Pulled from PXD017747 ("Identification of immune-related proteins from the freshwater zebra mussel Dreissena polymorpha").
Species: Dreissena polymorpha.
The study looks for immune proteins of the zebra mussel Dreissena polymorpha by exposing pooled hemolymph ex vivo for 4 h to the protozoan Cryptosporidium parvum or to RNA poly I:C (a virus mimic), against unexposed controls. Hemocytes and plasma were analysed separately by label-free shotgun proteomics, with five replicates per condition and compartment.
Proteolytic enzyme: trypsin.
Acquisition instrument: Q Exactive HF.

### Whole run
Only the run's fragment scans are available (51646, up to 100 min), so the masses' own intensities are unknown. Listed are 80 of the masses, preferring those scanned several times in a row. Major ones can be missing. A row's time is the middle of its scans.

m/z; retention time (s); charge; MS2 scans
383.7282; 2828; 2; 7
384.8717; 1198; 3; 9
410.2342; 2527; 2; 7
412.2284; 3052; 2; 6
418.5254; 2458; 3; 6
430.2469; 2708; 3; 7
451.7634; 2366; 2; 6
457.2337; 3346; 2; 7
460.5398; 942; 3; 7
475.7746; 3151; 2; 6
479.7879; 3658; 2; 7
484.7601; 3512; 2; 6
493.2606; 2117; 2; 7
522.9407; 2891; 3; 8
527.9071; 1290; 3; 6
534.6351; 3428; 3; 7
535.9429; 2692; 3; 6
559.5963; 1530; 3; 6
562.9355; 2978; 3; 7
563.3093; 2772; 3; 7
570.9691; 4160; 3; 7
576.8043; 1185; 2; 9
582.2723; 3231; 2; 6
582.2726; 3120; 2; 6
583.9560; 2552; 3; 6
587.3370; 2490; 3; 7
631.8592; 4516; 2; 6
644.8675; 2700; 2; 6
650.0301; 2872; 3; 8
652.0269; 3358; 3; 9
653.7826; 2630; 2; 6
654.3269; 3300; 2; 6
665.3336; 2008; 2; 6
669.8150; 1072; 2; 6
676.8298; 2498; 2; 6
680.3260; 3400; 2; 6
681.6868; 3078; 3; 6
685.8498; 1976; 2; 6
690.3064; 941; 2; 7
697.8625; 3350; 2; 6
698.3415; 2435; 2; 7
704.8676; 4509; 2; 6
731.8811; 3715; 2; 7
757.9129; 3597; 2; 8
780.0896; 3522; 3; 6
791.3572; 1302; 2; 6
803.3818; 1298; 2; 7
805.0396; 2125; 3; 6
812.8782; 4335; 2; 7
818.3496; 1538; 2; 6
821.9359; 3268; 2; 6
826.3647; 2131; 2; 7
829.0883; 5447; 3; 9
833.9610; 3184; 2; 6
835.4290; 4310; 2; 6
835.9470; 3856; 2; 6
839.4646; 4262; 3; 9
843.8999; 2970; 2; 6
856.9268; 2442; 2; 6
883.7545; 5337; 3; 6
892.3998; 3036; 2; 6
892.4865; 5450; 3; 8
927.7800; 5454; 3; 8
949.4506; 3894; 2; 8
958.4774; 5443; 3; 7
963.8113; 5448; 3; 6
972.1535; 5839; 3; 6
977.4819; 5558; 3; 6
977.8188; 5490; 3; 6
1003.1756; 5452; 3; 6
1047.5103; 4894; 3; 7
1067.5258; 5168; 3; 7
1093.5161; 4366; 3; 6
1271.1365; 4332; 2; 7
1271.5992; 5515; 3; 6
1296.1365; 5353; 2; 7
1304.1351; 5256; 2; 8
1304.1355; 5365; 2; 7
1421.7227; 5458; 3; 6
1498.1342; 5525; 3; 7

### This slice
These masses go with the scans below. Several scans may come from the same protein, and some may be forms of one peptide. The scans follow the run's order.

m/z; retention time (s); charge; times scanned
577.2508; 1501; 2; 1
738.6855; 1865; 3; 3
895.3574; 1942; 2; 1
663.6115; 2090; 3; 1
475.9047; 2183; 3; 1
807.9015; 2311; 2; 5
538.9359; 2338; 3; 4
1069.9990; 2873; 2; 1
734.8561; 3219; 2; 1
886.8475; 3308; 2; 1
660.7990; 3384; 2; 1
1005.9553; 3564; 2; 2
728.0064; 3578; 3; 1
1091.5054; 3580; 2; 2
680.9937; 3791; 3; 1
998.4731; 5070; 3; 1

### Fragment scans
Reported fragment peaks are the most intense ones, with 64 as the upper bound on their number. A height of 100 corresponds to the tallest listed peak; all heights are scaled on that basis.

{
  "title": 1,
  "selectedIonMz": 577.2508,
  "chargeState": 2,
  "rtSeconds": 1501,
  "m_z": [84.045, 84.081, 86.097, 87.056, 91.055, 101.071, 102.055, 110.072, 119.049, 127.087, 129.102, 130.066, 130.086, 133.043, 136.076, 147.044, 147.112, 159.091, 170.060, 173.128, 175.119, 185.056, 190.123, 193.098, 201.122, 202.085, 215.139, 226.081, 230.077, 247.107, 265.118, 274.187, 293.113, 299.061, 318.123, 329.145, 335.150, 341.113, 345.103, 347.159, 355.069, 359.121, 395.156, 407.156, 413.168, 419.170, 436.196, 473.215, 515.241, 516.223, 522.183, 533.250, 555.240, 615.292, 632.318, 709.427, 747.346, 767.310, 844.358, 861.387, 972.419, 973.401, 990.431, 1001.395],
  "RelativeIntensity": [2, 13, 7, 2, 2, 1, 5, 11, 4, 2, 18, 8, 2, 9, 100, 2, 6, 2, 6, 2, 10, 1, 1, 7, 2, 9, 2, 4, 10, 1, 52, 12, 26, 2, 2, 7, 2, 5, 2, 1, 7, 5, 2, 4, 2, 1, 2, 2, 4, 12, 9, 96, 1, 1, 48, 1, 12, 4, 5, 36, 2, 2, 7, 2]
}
Sequence: YENDVPTC[+57.0215]R (confidence 99%)
Assignments: 175.119 = y1+ | 335.150 = y2+ | 436.196 = y3+ | 533.250 = y4+ | 632.318 = y5+ | 747.346 = y6+ | 861.387 = y7+ | 990.431 = y8+ | 293.113 = b2+ | 407.156 = b3+ | 522.183 = b4+ | 318.123 = y2-NH3+ | 419.170 = y3-NH3+ | 515.241 = y4-H2O+ | 516.223 = y4-NH3+ | 615.292 = y5-NH3+ | 844.358 = y7-NH3+ | 972.419 = y8-H2O+ | 973.401 = y8-NH3+ | 265.118 = a2+ | 230.077 = int(ND) | 329.145 = int(NDV) | 359.121 = int(END) | 84.045 = Imm-E-H2O | 87.056 = Imm-N | 102.055 = Imm-E | 133.043 = Imm-C(cam) | 136.076 = Imm-Y

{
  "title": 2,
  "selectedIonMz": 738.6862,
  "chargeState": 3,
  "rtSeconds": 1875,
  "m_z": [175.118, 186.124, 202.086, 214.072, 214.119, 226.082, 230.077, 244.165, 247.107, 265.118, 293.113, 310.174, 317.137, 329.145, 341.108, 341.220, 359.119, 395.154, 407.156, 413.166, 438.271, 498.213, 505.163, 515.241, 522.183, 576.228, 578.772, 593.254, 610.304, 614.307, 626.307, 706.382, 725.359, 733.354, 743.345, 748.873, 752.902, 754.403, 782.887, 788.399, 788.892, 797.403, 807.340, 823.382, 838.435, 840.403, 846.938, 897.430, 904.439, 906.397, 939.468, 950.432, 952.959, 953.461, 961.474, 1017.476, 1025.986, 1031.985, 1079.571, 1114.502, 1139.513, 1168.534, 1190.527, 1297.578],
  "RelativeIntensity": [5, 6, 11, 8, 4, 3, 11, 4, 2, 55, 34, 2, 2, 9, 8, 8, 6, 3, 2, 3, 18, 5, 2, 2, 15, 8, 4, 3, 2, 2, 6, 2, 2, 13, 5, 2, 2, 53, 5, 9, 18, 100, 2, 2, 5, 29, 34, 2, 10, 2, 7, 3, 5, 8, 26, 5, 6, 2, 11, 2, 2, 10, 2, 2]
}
Relative to scan 1, this peptide measures about 1060.55 Da heavier. Shared peaks include scan 1's b2+, b3+ and b4+.
Sequence: YENDVPTC[+57.0215]RPIDC[+57.0215]RPPPK (confidence 99%)
Assignments: 244.165 = y2+ | 341.220 = y3+ | 438.271 = y4+ | 754.403 = y6+ | 1079.571 = y9+ | 748.873 = y12++ | 797.403 = y13++ | 846.938 = y14++ | 961.474 = y16++ | 1025.986 = y17++ | 293.113 = b2+ | 407.156 = b3+ | 522.183 = b4+ | 788.399 = y13-H2O++ | 788.892 = y13-NH3++ | 952.959 = y16-NH3++ | 1017.476 = y17-NH3++ | 505.163 = b4-NH3+ | 265.118 = a2+ | 230.077 = int(ND) | 317.137 = int(C[+57.0215]R) | 329.145 = int(NDV) | 341.108 = int(END-H2O) | 359.119 = int(END) | 515.241 = int(PTC[+57.0215]R) | 953.461 = y16-NH3++ isotope

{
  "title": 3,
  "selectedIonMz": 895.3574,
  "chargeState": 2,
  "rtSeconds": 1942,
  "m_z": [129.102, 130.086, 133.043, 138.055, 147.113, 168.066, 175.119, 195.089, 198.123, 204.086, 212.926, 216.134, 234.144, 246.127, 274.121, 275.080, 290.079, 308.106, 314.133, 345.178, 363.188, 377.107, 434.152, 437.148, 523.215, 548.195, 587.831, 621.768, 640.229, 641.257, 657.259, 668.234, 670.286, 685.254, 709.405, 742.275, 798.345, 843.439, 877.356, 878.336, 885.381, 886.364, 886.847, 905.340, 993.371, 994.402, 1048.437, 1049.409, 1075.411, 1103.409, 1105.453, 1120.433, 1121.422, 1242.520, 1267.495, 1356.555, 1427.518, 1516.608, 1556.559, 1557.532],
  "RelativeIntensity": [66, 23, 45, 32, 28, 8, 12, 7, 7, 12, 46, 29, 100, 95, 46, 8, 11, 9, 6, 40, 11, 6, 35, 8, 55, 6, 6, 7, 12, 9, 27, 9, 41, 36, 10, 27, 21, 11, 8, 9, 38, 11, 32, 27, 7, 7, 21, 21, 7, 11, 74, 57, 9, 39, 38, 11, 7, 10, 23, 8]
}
Sequence: C[+57.0215]LC[+57.0215]NHGYSGAFC[+57.0215]ESK (confidence 99%)
Assignments: 147.113 = y1+ | 234.144 = y2+ | 363.188 = y3+ | 523.215 = y4+ | 670.286 = y5+ | 798.345 = y7+ | 885.381 = y8+ | 1048.437 = y9+ | 1105.453 = y10+ | 1242.520 = y11+ | 621.768 = y11++ | 1356.555 = y12+ | 1516.608 = y13+ | 274.121 = b2+ | 434.152 = b3+ | 548.195 = b4+ | 685.254 = b5+ | 742.275 = b6+ | 905.340 = b7+ | 1120.433 = b10+ | 1267.495 = b11+ | 1427.518 = b12+ | 1556.559 = b13+ | 129.102 = y1-H2O+ | 130.086 = y1-NH3+ | 216.134 = y2-H2O+ | 345.178 = y3-H2O+ | 668.234 = b5-NH3+ | 1103.409 = b10-NH3+ | 133.043 = a1+ | 246.127 = a2+ | 657.259 = a5+ | 886.364 = precursor-H2O++ | 886.847 = precursor-NH3++ | 195.089 = int(HG) | 275.080 = int(C[+57.0215]N) | 290.079 = int(C[+57.0215]E) | 308.106 = int(FC[+57.0215]) | 437.148 = int(FC[+57.0215]E)

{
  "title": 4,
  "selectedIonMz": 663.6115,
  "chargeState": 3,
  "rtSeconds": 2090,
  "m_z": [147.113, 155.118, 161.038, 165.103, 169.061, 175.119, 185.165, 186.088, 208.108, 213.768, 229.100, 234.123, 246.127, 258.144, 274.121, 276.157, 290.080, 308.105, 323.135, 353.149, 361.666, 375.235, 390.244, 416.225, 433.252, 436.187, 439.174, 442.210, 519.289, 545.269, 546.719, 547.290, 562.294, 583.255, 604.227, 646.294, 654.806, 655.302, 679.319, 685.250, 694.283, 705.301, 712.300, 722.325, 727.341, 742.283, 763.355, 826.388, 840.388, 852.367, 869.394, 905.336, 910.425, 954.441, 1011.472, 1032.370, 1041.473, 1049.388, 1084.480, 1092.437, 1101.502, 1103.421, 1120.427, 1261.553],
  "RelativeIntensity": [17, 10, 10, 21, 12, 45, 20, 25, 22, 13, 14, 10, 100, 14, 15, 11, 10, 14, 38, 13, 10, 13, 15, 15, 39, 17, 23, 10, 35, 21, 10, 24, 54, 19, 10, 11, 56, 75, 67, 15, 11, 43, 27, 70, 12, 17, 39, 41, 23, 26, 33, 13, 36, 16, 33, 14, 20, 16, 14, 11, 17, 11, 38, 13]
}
Against scan 3, this peptide measures about 199.11 Da heavier. The peaks in common include scan 3's b2+, b5+, b6+, b7+ and b10+. Moved by the same mass: scan 3's y2+ to 433.252 (y3+ here), y3+ to 562.294 (y4+ here), y4+ to 722.325 (y5+ here), y5+ to 869.394 (y6+ here), y8+ to 1084.480 (y9+ here).
Sequence: C[+57.0215]LC[+57.0215]NHGYSGAFC[+57.0215]ESK[+43.0058]R (confidence 90%)
Assignments: 175.119 = y1+ | 433.252 = y3+ | 562.294 = y4+ | 722.325 = y5+ | 361.666 = y5++ | 869.394 = y6+ | 1084.480 = y9+ | 274.121 = b2+ | 685.250 = b5+ | 742.283 = b6+ | 905.336 = b7+ | 1049.388 = b9+ | 1120.427 = b10+ | 165.103 = y2-NH3++ | 416.225 = y3-NH3+ | 545.269 = y4-NH3+ | 705.301 = y5-NH3+ | 353.149 = y5-NH3++ | 852.367 = y6-NH3+ | 1032.370 = b9-NH3+ | 246.127 = a2+ | 1092.437 = a10+ | 290.080 = int(C[+57.0215]E) | 308.105 = int(FC[+57.0215])

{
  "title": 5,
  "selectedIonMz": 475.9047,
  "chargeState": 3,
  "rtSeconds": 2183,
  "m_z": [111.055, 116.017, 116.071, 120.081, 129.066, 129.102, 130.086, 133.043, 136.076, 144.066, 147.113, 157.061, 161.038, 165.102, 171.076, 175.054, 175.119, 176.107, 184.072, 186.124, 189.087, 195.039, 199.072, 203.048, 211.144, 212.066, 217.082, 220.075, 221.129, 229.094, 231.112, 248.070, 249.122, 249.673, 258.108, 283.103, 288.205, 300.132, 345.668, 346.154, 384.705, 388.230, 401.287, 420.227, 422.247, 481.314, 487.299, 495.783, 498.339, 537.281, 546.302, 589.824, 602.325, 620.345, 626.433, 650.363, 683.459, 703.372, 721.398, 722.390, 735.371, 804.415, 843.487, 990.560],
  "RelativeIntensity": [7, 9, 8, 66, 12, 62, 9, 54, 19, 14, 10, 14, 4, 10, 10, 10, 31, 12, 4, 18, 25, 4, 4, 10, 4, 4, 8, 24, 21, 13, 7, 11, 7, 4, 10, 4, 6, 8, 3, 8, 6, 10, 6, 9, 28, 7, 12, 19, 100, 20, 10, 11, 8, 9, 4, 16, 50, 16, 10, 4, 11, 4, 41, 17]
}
Sequence: C[+57.0215]SSTFC[+57.0215]GKPLLR (confidence 99%)
Assignments: 175.119 = y1+ | 288.205 = y2+ | 401.287 = y3+ | 498.339 = y4+ | 249.673 = y4++ | 626.433 = y5+ | 683.459 = y6+ | 843.487 = y7+ | 422.247 = y7++ | 990.560 = y8+ | 495.783 = y8++ | 546.302 = y9++ | 589.824 = y10++ | 248.070 = b2+ | 481.314 = y4-NH3+ | 133.043 = a1+ | 220.075 = a2+ | 171.076 = int(ST-H2O) | 186.124 = int(GK) | 189.087 = int(ST) | 211.144 = int(PL) | 346.154 = int(C[+57.0215]GK) | 120.081 = Imm-F
Probable second peptide in the scan: FTTDVGGVR (2+, m/z 476.25): 249.122 = b2+ | 388.230 = y4+ | 487.299 = y5+ | 602.325 = y6+ | 703.372 = y7+

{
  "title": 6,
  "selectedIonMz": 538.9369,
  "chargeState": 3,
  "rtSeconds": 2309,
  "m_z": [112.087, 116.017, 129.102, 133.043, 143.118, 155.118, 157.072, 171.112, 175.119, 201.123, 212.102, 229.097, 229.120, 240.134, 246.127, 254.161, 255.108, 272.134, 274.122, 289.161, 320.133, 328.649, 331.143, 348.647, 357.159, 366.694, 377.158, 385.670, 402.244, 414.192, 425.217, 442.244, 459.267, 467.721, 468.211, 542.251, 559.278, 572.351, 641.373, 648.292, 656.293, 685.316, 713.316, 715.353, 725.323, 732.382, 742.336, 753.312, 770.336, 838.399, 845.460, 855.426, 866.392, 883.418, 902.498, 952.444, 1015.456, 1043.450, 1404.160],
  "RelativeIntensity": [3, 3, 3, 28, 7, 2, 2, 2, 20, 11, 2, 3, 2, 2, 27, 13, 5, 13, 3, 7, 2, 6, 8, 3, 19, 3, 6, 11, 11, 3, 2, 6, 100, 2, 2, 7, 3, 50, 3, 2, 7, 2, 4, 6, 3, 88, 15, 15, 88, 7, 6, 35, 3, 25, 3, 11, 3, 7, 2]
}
Sequence: RPC[+57.0215]QNGGIC[+57.0215]LGLNR (confidence 99%)
Assignments: 175.119 = y1+ | 289.161 = y2+ | 402.244 = y3+ | 459.267 = y4+ | 572.351 = y5+ | 732.382 = y6+ | 366.694 = y6++ | 845.460 = y7+ | 254.161 = b2+ | 414.192 = b3+ | 542.251 = b4+ | 656.293 = b5+ | 328.649 = b5++ | 713.316 = b6+ | 357.159 = b6++ | 770.336 = b7+ | 385.670 = b7++ | 883.418 = b8+ | 1043.450 = b9+ | 272.134 = y2-NH3+ | 442.244 = y4-NH3+ | 715.353 = y6-NH3+ | 320.133 = b5-NH3++ | 348.647 = b6-NH3++ | 753.312 = b7-NH3+ | 377.158 = b7-NH3++ | 866.392 = b8-NH3+ | 685.316 = a6+ | 742.336 = a7+ | 855.426 = a8+ | 1015.456 = a9+ | 143.118 = int(GI-CO) | 171.112 = int(GI) | 246.127 = int(IC[+57.0215]-CO) | 274.122 = int(IC[+57.0215]) | 331.143 = int(GIC[+57.0215]) | 112.087 = Imm-R-NH3 | 133.043 = Imm-C(cam)

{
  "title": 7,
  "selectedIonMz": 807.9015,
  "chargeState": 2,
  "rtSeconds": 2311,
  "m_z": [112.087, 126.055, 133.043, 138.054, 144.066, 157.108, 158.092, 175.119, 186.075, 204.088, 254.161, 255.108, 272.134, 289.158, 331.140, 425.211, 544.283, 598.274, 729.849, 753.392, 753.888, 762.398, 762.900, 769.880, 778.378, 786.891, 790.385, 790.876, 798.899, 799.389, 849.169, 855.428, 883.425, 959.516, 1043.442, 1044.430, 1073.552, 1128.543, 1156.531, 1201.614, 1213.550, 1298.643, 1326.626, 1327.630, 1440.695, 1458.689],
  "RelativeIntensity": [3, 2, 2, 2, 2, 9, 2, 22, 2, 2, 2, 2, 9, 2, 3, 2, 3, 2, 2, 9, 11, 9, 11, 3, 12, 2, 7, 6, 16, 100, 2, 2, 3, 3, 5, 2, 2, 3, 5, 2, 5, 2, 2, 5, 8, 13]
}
Same neutral mass as scan 6, in a different charge state and at about the same time. The peaks in common include that scan's b2+, b8+, b9+, y1+ and y2+.
Sequence: RPC[+57.0215]QNGGIC[+57.0215]LGLNR (confidence 99%)
Assignments: 175.119 = y1+ | 289.158 = y2+ | 959.516 = y9+ | 1073.552 = y10+ | 1201.614 = y11+ | 1458.689 = y13+ | 729.849 = y13++ | 254.161 = b2+ | 883.425 = b8+ | 1043.442 = b9+ | 1156.531 = b10+ | 1213.550 = b11+ | 1326.626 = b12+ | 1440.695 = b13+ | 157.108 = y1-H2O+ | 158.092 = y1-NH3+ | 272.134 = y2-NH3+ | 598.274 = b11-H2O++ | 855.428 = a8+ | 1128.543 = a10+ | 1298.643 = a12+ | 798.899 = precursor-H2O++ | 799.389 = precursor-NH3++ | 331.140 = int(GIC[+57.0215]) | 112.087 = Imm-R-NH3 | 133.043 = Imm-C(cam)

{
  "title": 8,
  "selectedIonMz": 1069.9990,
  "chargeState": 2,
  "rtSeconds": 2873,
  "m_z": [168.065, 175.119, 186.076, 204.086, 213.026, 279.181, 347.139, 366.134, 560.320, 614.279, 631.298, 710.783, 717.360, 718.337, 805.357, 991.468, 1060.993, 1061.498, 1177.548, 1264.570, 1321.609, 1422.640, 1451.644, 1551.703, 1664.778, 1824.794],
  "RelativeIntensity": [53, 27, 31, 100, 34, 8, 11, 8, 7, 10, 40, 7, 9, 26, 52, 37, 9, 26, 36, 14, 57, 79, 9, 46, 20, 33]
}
Sequence: KSVC[+57.0215]LETGSWSVSSPAC[+57.0215]QR (confidence 99%)
Assignments: 175.119 = y1+ | 631.298 = y5+ | 718.337 = y6+ | 805.357 = y7+ | 991.468 = y9+ | 1177.548 = y10+ | 1264.570 = y11+ | 1321.609 = y12+ | 1422.640 = y13+ | 1551.703 = y14+ | 1664.778 = y15+ | 1824.794 = y16+ | 717.360 = b6+ | 614.279 = y5-NH3+ | 1060.993 = precursor-H2O++ | 1061.498 = precursor-NH3++ | 347.139 = int(SVC[+57.0215])

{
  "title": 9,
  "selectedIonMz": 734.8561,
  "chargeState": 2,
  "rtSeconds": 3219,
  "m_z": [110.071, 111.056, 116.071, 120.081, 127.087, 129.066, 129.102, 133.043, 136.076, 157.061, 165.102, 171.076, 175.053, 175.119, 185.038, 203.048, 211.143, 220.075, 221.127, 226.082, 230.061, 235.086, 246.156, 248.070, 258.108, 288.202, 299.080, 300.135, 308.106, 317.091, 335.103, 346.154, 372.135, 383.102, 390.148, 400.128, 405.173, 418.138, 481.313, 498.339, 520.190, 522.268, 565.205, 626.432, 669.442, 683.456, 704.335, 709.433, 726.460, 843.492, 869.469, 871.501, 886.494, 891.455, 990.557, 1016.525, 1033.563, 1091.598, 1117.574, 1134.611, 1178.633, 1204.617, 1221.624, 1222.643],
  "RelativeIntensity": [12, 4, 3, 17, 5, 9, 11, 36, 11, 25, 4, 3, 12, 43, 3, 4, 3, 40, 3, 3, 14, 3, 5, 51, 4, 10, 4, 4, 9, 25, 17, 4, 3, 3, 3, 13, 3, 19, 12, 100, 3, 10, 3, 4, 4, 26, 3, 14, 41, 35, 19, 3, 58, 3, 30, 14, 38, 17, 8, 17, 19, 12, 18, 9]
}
Against scan 5, the neutral mass is about 43.01 Da heavier. Shared peaks include scan 5's b2+, y1+, y2+ and y4+. Shifted by that mass: scan 5's y5+ to 669.442, y6+ to 726.460, y7+ to 886.494, y8+ to 1033.563.
Sequence: C[+57.0215]SSTFC[+57.0215]GK[+43.0058]PLLR (confidence 90%)
Assignments: 175.119 = y1+ | 288.202 = y2+ | 498.339 = y4+ | 669.442 = y5+ | 726.460 = y6+ | 886.494 = y7+ | 1033.563 = y8+ | 1134.611 = y9+ | 248.070 = b2+ | 335.103 = b3+ | 481.313 = y4-NH3+ | 709.433 = y6-NH3+ | 869.469 = y7-NH3+ | 1016.525 = y8-NH3+ | 1117.574 = y9-NH3+ | 1204.617 = y10-NH3+ | 230.061 = b2-H2O+ | 317.091 = b3-H2O+ | 418.138 = b4-H2O+ | 565.205 = b5-H2O+ | 133.043 = a1+ | 220.075 = a2+ | 211.143 = int(PL) | 308.106 = int(FC[+57.0215]) | 120.081 = Imm-F

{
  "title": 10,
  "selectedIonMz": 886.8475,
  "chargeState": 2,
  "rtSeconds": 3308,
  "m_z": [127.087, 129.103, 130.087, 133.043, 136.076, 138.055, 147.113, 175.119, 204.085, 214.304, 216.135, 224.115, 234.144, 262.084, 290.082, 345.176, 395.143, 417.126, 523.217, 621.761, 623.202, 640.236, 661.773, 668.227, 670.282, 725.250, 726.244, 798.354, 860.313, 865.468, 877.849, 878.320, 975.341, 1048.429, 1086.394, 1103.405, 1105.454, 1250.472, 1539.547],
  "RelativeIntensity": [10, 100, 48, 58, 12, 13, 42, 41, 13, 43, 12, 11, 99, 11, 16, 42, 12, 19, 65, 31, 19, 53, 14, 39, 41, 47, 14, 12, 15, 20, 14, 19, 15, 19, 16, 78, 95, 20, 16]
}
Against scan 3, the neutral mass is about 17.02 Da lighter. Recurring here: that scan's y1+, y2+, y4+, y5+, y7+, y9+, y10+ and y11++. Moved by the same mass: that scan's b3+ to 417.126, b5+ to 668.227, b6+ to 725.250, b10+ to 1103.405, b11+ to 1250.472.
Sequence: C[+39.9949]LC[+57.0215]NHGYSGAFC[+57.0215]ESK (confidence 75%); something unlisted (confidence 25%)
Assignments: 147.113 = y1+ | 234.144 = y2+ | 523.217 = y4+ | 670.282 = y5+ | 798.354 = y7+ | 1048.429 = y9+ | 1105.454 = y10+ | 621.761 = y11++ | 417.126 = b3+ | 668.227 = b5+ | 725.250 = b6+ | 975.341 = b8+ | 1103.405 = b10+ | 1250.472 = b11+ | 1539.547 = b13+ | 129.103 = y1-H2O+ | 130.087 = y1-NH3+ | 216.135 = y2-H2O+ | 345.176 = y3-H2O+ | 640.236 = a5+ | 877.849 = precursor-H2O++ | 878.320 = precursor-NH3++ | 262.084 = int(C[+57.0215]E-CO) | 290.082 = int(C[+57.0215]E) | 133.043 = Imm-C(cam) | 136.076 = Imm-Y

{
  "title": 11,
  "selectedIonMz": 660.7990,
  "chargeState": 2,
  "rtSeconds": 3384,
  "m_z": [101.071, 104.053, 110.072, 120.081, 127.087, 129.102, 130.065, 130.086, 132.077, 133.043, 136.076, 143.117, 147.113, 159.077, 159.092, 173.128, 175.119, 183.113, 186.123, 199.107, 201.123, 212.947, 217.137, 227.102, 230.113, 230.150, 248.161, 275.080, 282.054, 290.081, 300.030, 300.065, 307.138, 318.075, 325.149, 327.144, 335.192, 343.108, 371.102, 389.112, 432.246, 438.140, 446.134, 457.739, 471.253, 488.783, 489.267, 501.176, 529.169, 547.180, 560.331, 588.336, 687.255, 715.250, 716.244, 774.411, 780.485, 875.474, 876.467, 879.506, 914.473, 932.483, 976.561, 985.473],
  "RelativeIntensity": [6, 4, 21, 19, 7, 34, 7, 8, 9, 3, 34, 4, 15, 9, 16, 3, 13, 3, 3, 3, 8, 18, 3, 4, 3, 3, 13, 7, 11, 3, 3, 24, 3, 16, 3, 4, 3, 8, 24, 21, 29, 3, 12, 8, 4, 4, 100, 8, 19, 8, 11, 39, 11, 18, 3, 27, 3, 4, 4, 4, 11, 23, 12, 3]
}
Sequence: C[+39.9949]SSAGTWVGPSTK (confidence 70%); something unlisted (confidence 30%)
Assignments: 147.113 = y1+ | 248.161 = y2+ | 335.192 = y3+ | 432.246 = y4+ | 489.267 = y5+ | 588.336 = y6+ | 774.411 = y7+ | 932.483 = y9+ | 318.075 = b3+ | 389.112 = b4+ | 446.134 = b5+ | 547.180 = b6+ | 129.102 = y1-H2O+ | 130.086 = y1-NH3+ | 230.150 = y2-H2O+ | 471.253 = y5-H2O+ | 914.473 = y9-H2O+ | 457.739 = y9-H2O++ | 300.065 = b3-H2O+ | 371.102 = b4-H2O+ | 529.169 = b6-H2O+ | 715.250 = b7-H2O+ | 290.081 = a3+ | 159.077 = int(SA) | 230.113 = int(AGT) | 159.092 = Imm-W

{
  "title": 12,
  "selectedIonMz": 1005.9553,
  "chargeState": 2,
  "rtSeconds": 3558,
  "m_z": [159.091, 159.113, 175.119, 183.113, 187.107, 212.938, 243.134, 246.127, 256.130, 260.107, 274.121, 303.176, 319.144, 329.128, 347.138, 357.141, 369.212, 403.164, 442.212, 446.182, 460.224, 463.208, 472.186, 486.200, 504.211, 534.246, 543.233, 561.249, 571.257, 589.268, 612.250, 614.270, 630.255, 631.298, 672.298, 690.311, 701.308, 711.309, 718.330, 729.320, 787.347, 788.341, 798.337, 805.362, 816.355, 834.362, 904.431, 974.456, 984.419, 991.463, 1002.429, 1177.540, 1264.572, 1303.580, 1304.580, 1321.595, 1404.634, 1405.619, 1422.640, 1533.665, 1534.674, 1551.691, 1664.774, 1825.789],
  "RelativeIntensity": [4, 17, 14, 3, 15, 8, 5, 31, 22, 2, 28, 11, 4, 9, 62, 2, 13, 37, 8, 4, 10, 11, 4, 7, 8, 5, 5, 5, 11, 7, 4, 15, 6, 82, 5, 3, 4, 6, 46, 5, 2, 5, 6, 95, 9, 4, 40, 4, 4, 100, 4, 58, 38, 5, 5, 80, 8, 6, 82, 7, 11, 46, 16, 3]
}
Compared with scan 8, the neutral mass is about 128.09 Da lighter. The peaks in common include that scan's y7+, y9+, y10+, y11+, y12+, y13+, y14+ and y15+. Moved by the same mass: scan 8's b6+ to 589.268 (b5+ here).
Sequence: SVC[+57.0215]LETGSWSVSSPAC[+57.0215]QR (confidence 99%)
Assignments: 175.119 = y1+ | 303.176 = y2+ | 463.208 = y3+ | 534.246 = y4+ | 631.298 = y5+ | 718.330 = y6+ | 805.362 = y7+ | 904.431 = y8+ | 991.463 = y9+ | 1177.540 = y10+ | 1264.572 = y11+ | 1321.595 = y12+ | 1422.640 = y13+ | 1551.691 = y14+ | 1664.774 = y15+ | 187.107 = b2+ | 347.138 = b3+ | 460.224 = b4+ | 589.268 = b5+ | 690.311 = b6+ | 834.362 = b8+ | 446.182 = y3-NH3+ | 614.270 = y5-NH3+ | 701.308 = y6-NH3+ | 787.347 = y7-H2O+ | 788.341 = y7-NH3+ | 1303.580 = y12-H2O+ | 1304.580 = y12-NH3+ | 1404.634 = y13-H2O+ | 1405.619 = y13-NH3+ | 1533.665 = y14-H2O+ | 329.128 = b3-H2O+ | 442.212 = b4-H2O+ | 571.257 = b5-H2O+ | 672.298 = b6-H2O+ | 729.320 = b7-H2O+ | 816.355 = b8-H2O+ | 1002.429 = b9-H2O+ | 159.113 = a2+ | 319.144 = a3+ | 243.134 = int(LE) | 246.127 = int(C[+57.0215]L-CO) | 256.130 = int(SPA) | 260.107 = int(VC[+57.0215]) | 274.121 = int(C[+57.0215]L) | 403.164 = int(C[+57.0215]LE) | 504.211 = int(C[+57.0215]LET) | 159.091 = Imm-W | 1534.674 = y14-H2O+ isotope

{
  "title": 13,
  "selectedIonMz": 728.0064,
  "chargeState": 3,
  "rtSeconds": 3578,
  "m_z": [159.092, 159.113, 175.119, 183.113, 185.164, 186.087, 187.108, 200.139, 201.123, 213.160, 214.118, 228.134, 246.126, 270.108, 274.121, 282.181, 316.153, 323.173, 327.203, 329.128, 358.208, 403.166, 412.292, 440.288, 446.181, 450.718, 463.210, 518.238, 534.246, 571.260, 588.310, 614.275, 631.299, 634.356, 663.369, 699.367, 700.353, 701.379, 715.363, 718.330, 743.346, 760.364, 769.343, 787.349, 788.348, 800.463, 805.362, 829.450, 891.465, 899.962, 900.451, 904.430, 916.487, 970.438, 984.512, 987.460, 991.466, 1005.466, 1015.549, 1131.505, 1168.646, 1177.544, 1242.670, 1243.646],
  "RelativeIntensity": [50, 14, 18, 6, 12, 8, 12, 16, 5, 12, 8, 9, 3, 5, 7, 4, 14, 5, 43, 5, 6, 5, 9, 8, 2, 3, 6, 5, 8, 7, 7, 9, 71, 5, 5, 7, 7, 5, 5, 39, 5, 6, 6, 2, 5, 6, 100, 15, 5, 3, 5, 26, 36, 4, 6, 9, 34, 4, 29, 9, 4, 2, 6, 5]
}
Compared with scan 8, this peptide measures about 43.01 Da heavier. Shared peaks include scan 8's y1+, y5+, y6+, y7+, y9+ and y10+. Shifted by that mass: that scan's b6+ to 760.364.
Sequence: K[+43.0058]SVC[+57.0215]LETGSWSVSSPAC[+57.0215]QR (confidence 80%); [+43.0058]-KSVC[+57.0215]LETGSWSVSSPAC[+57.0215]QR (confidence 10%)
Assignments (top candidate): 175.119 = y1+ | 463.210 = y3+ | 534.246 = y4+ | 631.299 = y5+ | 316.153 = y5++ | 718.330 = y6+ | 805.362 = y7+ | 904.430 = y8+ | 991.466 = y9+ | 1177.544 = y10+ | 358.208 = b3+ | 518.238 = b4+ | 760.364 = b6+ | 1005.466 = b9+ | 446.181 = y3-NH3+ | 614.275 = y5-NH3+ | 787.349 = y7-H2O+ | 743.346 = b6-NH3+ | 450.718 = b8-H2O++ | 987.460 = b9-H2O+ | 159.113 = int(SV-CO) | 187.108 = int(SV) | 246.126 = int(C[+57.0215]L-CO) | 274.121 = int(C[+57.0215]L) | 329.128 = int(PAC[+57.0215]) | 403.166 = int(C[+57.0215]LE) | 159.092 = Imm-W

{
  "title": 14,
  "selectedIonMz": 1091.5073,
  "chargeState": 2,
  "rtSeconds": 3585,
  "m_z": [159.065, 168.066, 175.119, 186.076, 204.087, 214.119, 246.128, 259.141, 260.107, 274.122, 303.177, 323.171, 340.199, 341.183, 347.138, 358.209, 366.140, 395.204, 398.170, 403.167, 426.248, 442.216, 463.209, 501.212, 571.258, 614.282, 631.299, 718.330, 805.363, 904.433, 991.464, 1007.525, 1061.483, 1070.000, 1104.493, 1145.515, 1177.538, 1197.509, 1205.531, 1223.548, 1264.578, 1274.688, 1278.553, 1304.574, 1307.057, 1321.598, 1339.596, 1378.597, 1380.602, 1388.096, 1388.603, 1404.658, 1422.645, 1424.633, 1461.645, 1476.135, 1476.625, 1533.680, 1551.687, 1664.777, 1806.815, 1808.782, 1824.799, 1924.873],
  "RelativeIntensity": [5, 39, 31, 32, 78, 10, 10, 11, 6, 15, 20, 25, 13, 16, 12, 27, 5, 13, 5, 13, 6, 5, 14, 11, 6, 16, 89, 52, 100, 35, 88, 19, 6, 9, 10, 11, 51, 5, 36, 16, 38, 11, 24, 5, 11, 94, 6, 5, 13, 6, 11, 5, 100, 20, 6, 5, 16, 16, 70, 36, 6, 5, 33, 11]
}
Against scan 8, the neutral mass is about 43.02 Da heavier. Shared peaks include scan 8's y7+, y9+, y10+, y11+, y12+, y13+, y15+ and y16+.
Sequence: K[+43.0058]SVC[+57.0215]LETGSWSVSSPAC[+57.0215]QR (confidence 50%); [+43.0058]-KSVC[+57.0215]LETGSWSVSSPAC[+57.0215]QR (confidence 35%)
Assignments (top candidate): 175.119 = y1+ | 303.177 = y2+ | 463.209 = y3+ | 631.299 = y5+ | 718.330 = y6+ | 805.363 = y7+ | 904.433 = y8+ | 991.464 = y9+ | 1177.538 = y10+ | 1264.578 = y11+ | 1321.598 = y12+ | 1422.645 = y13+ | 1664.777 = y15+ | 1824.799 = y16+ | 259.141 = b2+ | 358.209 = b3+ | 1304.574 = y12-NH3+ | 340.199 = b3-H2O+ | 341.183 = b3-NH3+ | 501.212 = b4-NH3+ | 246.128 = int(C[+57.0215]L-CO) | 260.107 = int(VC[+57.0215]) | 274.122 = int(C[+57.0215]L) | 347.138 = int(SVC[+57.0215]) | 403.167 = int(C[+57.0215]LE)

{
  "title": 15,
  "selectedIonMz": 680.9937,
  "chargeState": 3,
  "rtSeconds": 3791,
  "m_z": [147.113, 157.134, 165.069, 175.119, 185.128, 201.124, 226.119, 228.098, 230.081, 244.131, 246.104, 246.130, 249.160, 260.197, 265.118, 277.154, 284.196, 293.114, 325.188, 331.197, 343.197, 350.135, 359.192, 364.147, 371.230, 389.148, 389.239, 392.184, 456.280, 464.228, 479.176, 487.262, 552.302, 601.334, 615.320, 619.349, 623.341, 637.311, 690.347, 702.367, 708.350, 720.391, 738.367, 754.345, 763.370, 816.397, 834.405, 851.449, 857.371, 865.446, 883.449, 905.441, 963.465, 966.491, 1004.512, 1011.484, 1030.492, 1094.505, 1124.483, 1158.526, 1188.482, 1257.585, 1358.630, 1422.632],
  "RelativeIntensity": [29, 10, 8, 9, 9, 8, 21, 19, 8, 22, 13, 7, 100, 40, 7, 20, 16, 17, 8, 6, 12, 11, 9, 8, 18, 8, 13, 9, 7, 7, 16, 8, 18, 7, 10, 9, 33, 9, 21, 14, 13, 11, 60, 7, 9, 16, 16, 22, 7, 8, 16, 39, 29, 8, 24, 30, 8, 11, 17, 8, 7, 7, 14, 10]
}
Sequence: YLDKVTYM[+15.9949]C[+57.0215]LDAYELK (confidence 99%)
Assignments: 147.113 = y1+ | 260.197 = y2+ | 389.239 = y3+ | 552.302 = y4+ | 623.341 = y5+ | 738.367 = y6+ | 851.449 = y7+ | 1011.484 = y8+ | 1158.526 = y9+ | 1422.632 = y11+ | 277.154 = b2+ | 392.184 = b3+ | 619.349 = b5+ | 720.391 = b6+ | 883.449 = b7+ | 1030.492 = b8+ | 371.230 = y3-H2O+ | 1257.585 = y10-CH4SO+ | 1358.630 = y11-CH4SO+ | 816.397 = y13-H2O++ | 601.334 = b5-H2O+ | 865.446 = b7-H2O+ | 966.491 = b8-CH4SO+ | 249.160 = a2+ | 201.124 = int(VT) | 244.131 = int(DK) | 265.118 = int(TY) | 293.114 = int(YE) | 343.197 = int(DKV) | 350.135 = int(DAY) | 389.148 = int(C[+57.0215]LD) | 456.280 = int(LDKV) | 479.176 = int(DAYE)
Probable second peptide in the scan: HMASPLAM[+15.9949]PSM[+15.9949]MFDSMAR (3+, m/z 681.63): 175.119 = y1+ | 464.228 = y4+ | 637.311 = b6+ | 708.350 = b7+ | 1188.482 = y10+

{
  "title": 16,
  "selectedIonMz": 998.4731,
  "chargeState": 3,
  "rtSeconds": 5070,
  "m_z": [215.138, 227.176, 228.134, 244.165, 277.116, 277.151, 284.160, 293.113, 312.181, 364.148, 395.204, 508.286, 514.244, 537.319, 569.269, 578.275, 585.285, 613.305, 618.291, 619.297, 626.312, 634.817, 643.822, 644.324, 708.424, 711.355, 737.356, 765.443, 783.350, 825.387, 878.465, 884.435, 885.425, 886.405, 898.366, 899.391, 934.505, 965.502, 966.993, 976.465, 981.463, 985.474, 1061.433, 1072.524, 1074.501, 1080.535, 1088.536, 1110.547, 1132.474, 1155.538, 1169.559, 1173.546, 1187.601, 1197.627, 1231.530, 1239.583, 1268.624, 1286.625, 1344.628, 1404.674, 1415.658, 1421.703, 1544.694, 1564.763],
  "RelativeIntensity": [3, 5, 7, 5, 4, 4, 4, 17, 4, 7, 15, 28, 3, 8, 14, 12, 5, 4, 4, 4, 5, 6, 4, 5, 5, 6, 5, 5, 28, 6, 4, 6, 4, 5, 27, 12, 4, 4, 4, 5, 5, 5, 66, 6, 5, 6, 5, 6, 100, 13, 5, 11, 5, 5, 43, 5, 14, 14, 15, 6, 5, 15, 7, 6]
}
Sequence: VPH[+57.0215]ASSTFTSTLYEALVAYDC[+57.0215]DLGYR (confidence 70%); something unlisted (confidence 30%)
Assignments: 395.204 = y3+ | 508.286 = y4+ | 783.350 = y6+ | 898.366 = y7+ | 1061.433 = y8+ | 1132.474 = y9+ | 1231.530 = y10+ | 1344.628 = y11+ | 1415.658 = y12+ | 1544.694 = y13+ | 737.356 = b7+ | 884.435 = b8+ | 985.474 = b9+ | 1072.524 = b10+ | 1173.546 = b11+ | 1286.625 = b12+ | 643.822 = b12++ | 825.387 = b15++ | 966.993 = b18++ | 618.291 = b6-H2O+ | 1155.538 = b11-H2O+ | 578.275 = b11-H2O++ | 1268.624 = b12-H2O+ | 634.817 = b12-H2O++ | 215.138 = int(TL) | 293.113 = int(YE) | 364.148 = int(YEA) | 644.324 = b12++ isotope

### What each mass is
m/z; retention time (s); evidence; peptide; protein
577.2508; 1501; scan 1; YENDVPTC[+57.0215]R; Sushi, von Willebrand factor type A, EGF and pentraxin domain-containing protein 1 (A0A9D3Y9T2)
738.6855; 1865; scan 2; YENDVPTC[+57.0215]RPIDC[+57.0215]RPPPK; Sushi, von Willebrand factor type A, EGF and pentraxin domain-containing protein 1 (A0A9D3Y9T2)
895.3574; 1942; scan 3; C[+57.0215]LC[+57.0215]NHGYSGAFC[+57.0215]ESK; Sushi, von Willebrand factor type A, EGF and pentraxin domain-containing protein 1 (A0A9D3Y9T2)
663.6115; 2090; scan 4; C[+57.0215]LC[+57.0215]NHGYSGAFC[+57.0215]ESK[+43.0058]R; Sushi, von Willebrand factor type A, EGF and pentraxin domain-containing protein 1 (A0A9D3Y9T2)
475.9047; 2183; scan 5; C[+57.0215]SSTFC[+57.0215]GKPLLR; Sushi, von Willebrand factor type A, EGF and pentraxin domain-containing protein 1 (A0A9D3Y9T2)
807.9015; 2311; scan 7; RPC[+57.0215]QNGGIC[+57.0215]LGLNR; Sushi, von Willebrand factor type A, EGF and pentraxin domain-containing protein 1 (A0A9D3Y9T2)
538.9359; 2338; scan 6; RPC[+57.0215]QNGGIC[+57.0215]LGLNR; Sushi, von Willebrand factor type A, EGF and pentraxin domain-containing protein 1 (A0A9D3Y9T2)
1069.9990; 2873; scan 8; KSVC[+57.0215]LETGSWSVSSPAC[+57.0215]QR; Sushi, von Willebrand factor type A, EGF and pentraxin domain-containing protein 1 (A0A9D3Y9T2)
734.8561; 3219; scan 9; C[+57.0215]SSTFC[+57.0215]GK[+43.0058]PLLR; Sushi, von Willebrand factor type A, EGF and pentraxin domain-containing protein 1 (A0A9D3Y9T2)
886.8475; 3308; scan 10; C[+39.9949]LC[+57.0215]NHGYSGAFC[+57.0215]ESK (uncertain); Sushi, von Willebrand factor type A, EGF and pentraxin domain-containing protein 1 (A0A9D3Y9T2), if the peptide is right
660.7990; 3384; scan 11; C[+39.9949]SSAGTWVGPSTK (uncertain); Sushi, von Willebrand factor type A, EGF and pentraxin domain-containing protein 1 (A0A9D3Y9T2), if the peptide is right
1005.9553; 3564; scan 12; SVC[+57.0215]LETGSWSVSSPAC[+57.0215]QR; Sushi, von Willebrand factor type A, EGF and pentraxin domain-containing protein 1 (A0A9D3Y9T2)
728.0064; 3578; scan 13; K[+43.0058]SVC[+57.0215]LETGSWSVSSPAC[+57.0215]QR (site uncertain); Sushi, von Willebrand factor type A, EGF and pentraxin domain-containing protein 1 (A0A9D3Y9T2)
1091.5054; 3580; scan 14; K[+43.0058]SVC[+57.0215]LETGSWSVSSPAC[+57.0215]QR (site uncertain); Sushi, von Willebrand factor type A, EGF and pentraxin domain-containing protein 1 (A0A9D3Y9T2)
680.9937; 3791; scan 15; YLDKVTYM[+15.9949]C[+57.0215]LDAYELK; Sushi, von Willebrand factor type A, EGF and pentraxin domain-containing protein 1 (A0A9D3Y9T2)
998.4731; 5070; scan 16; VPH[+57.0215]ASSTFTSTLYEALVAYDC[+57.0215]DLGYR (uncertain); Sushi, von Willebrand factor type A, EGF and pentraxin domain-containing protein 1 (A0A9D3Y9T2), if the peptide is right

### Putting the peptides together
- Scans 1, 2, 3, 4, 5, 6, 7, 8, 9, 12, 13, 14 and 15: 9 peptides of Sushi, von Willebrand factor type A, EGF and pentraxin domain-containing protein 1 (DPMN_082738, A0A9D3Y9T2). These scans cover residues 3161-3176, 3250-3267, 3357-3375, 3499-3510, 3566-3579 and 3644-3659 of its 3661 residues. Scans 10, 11 and 16 may belong here too.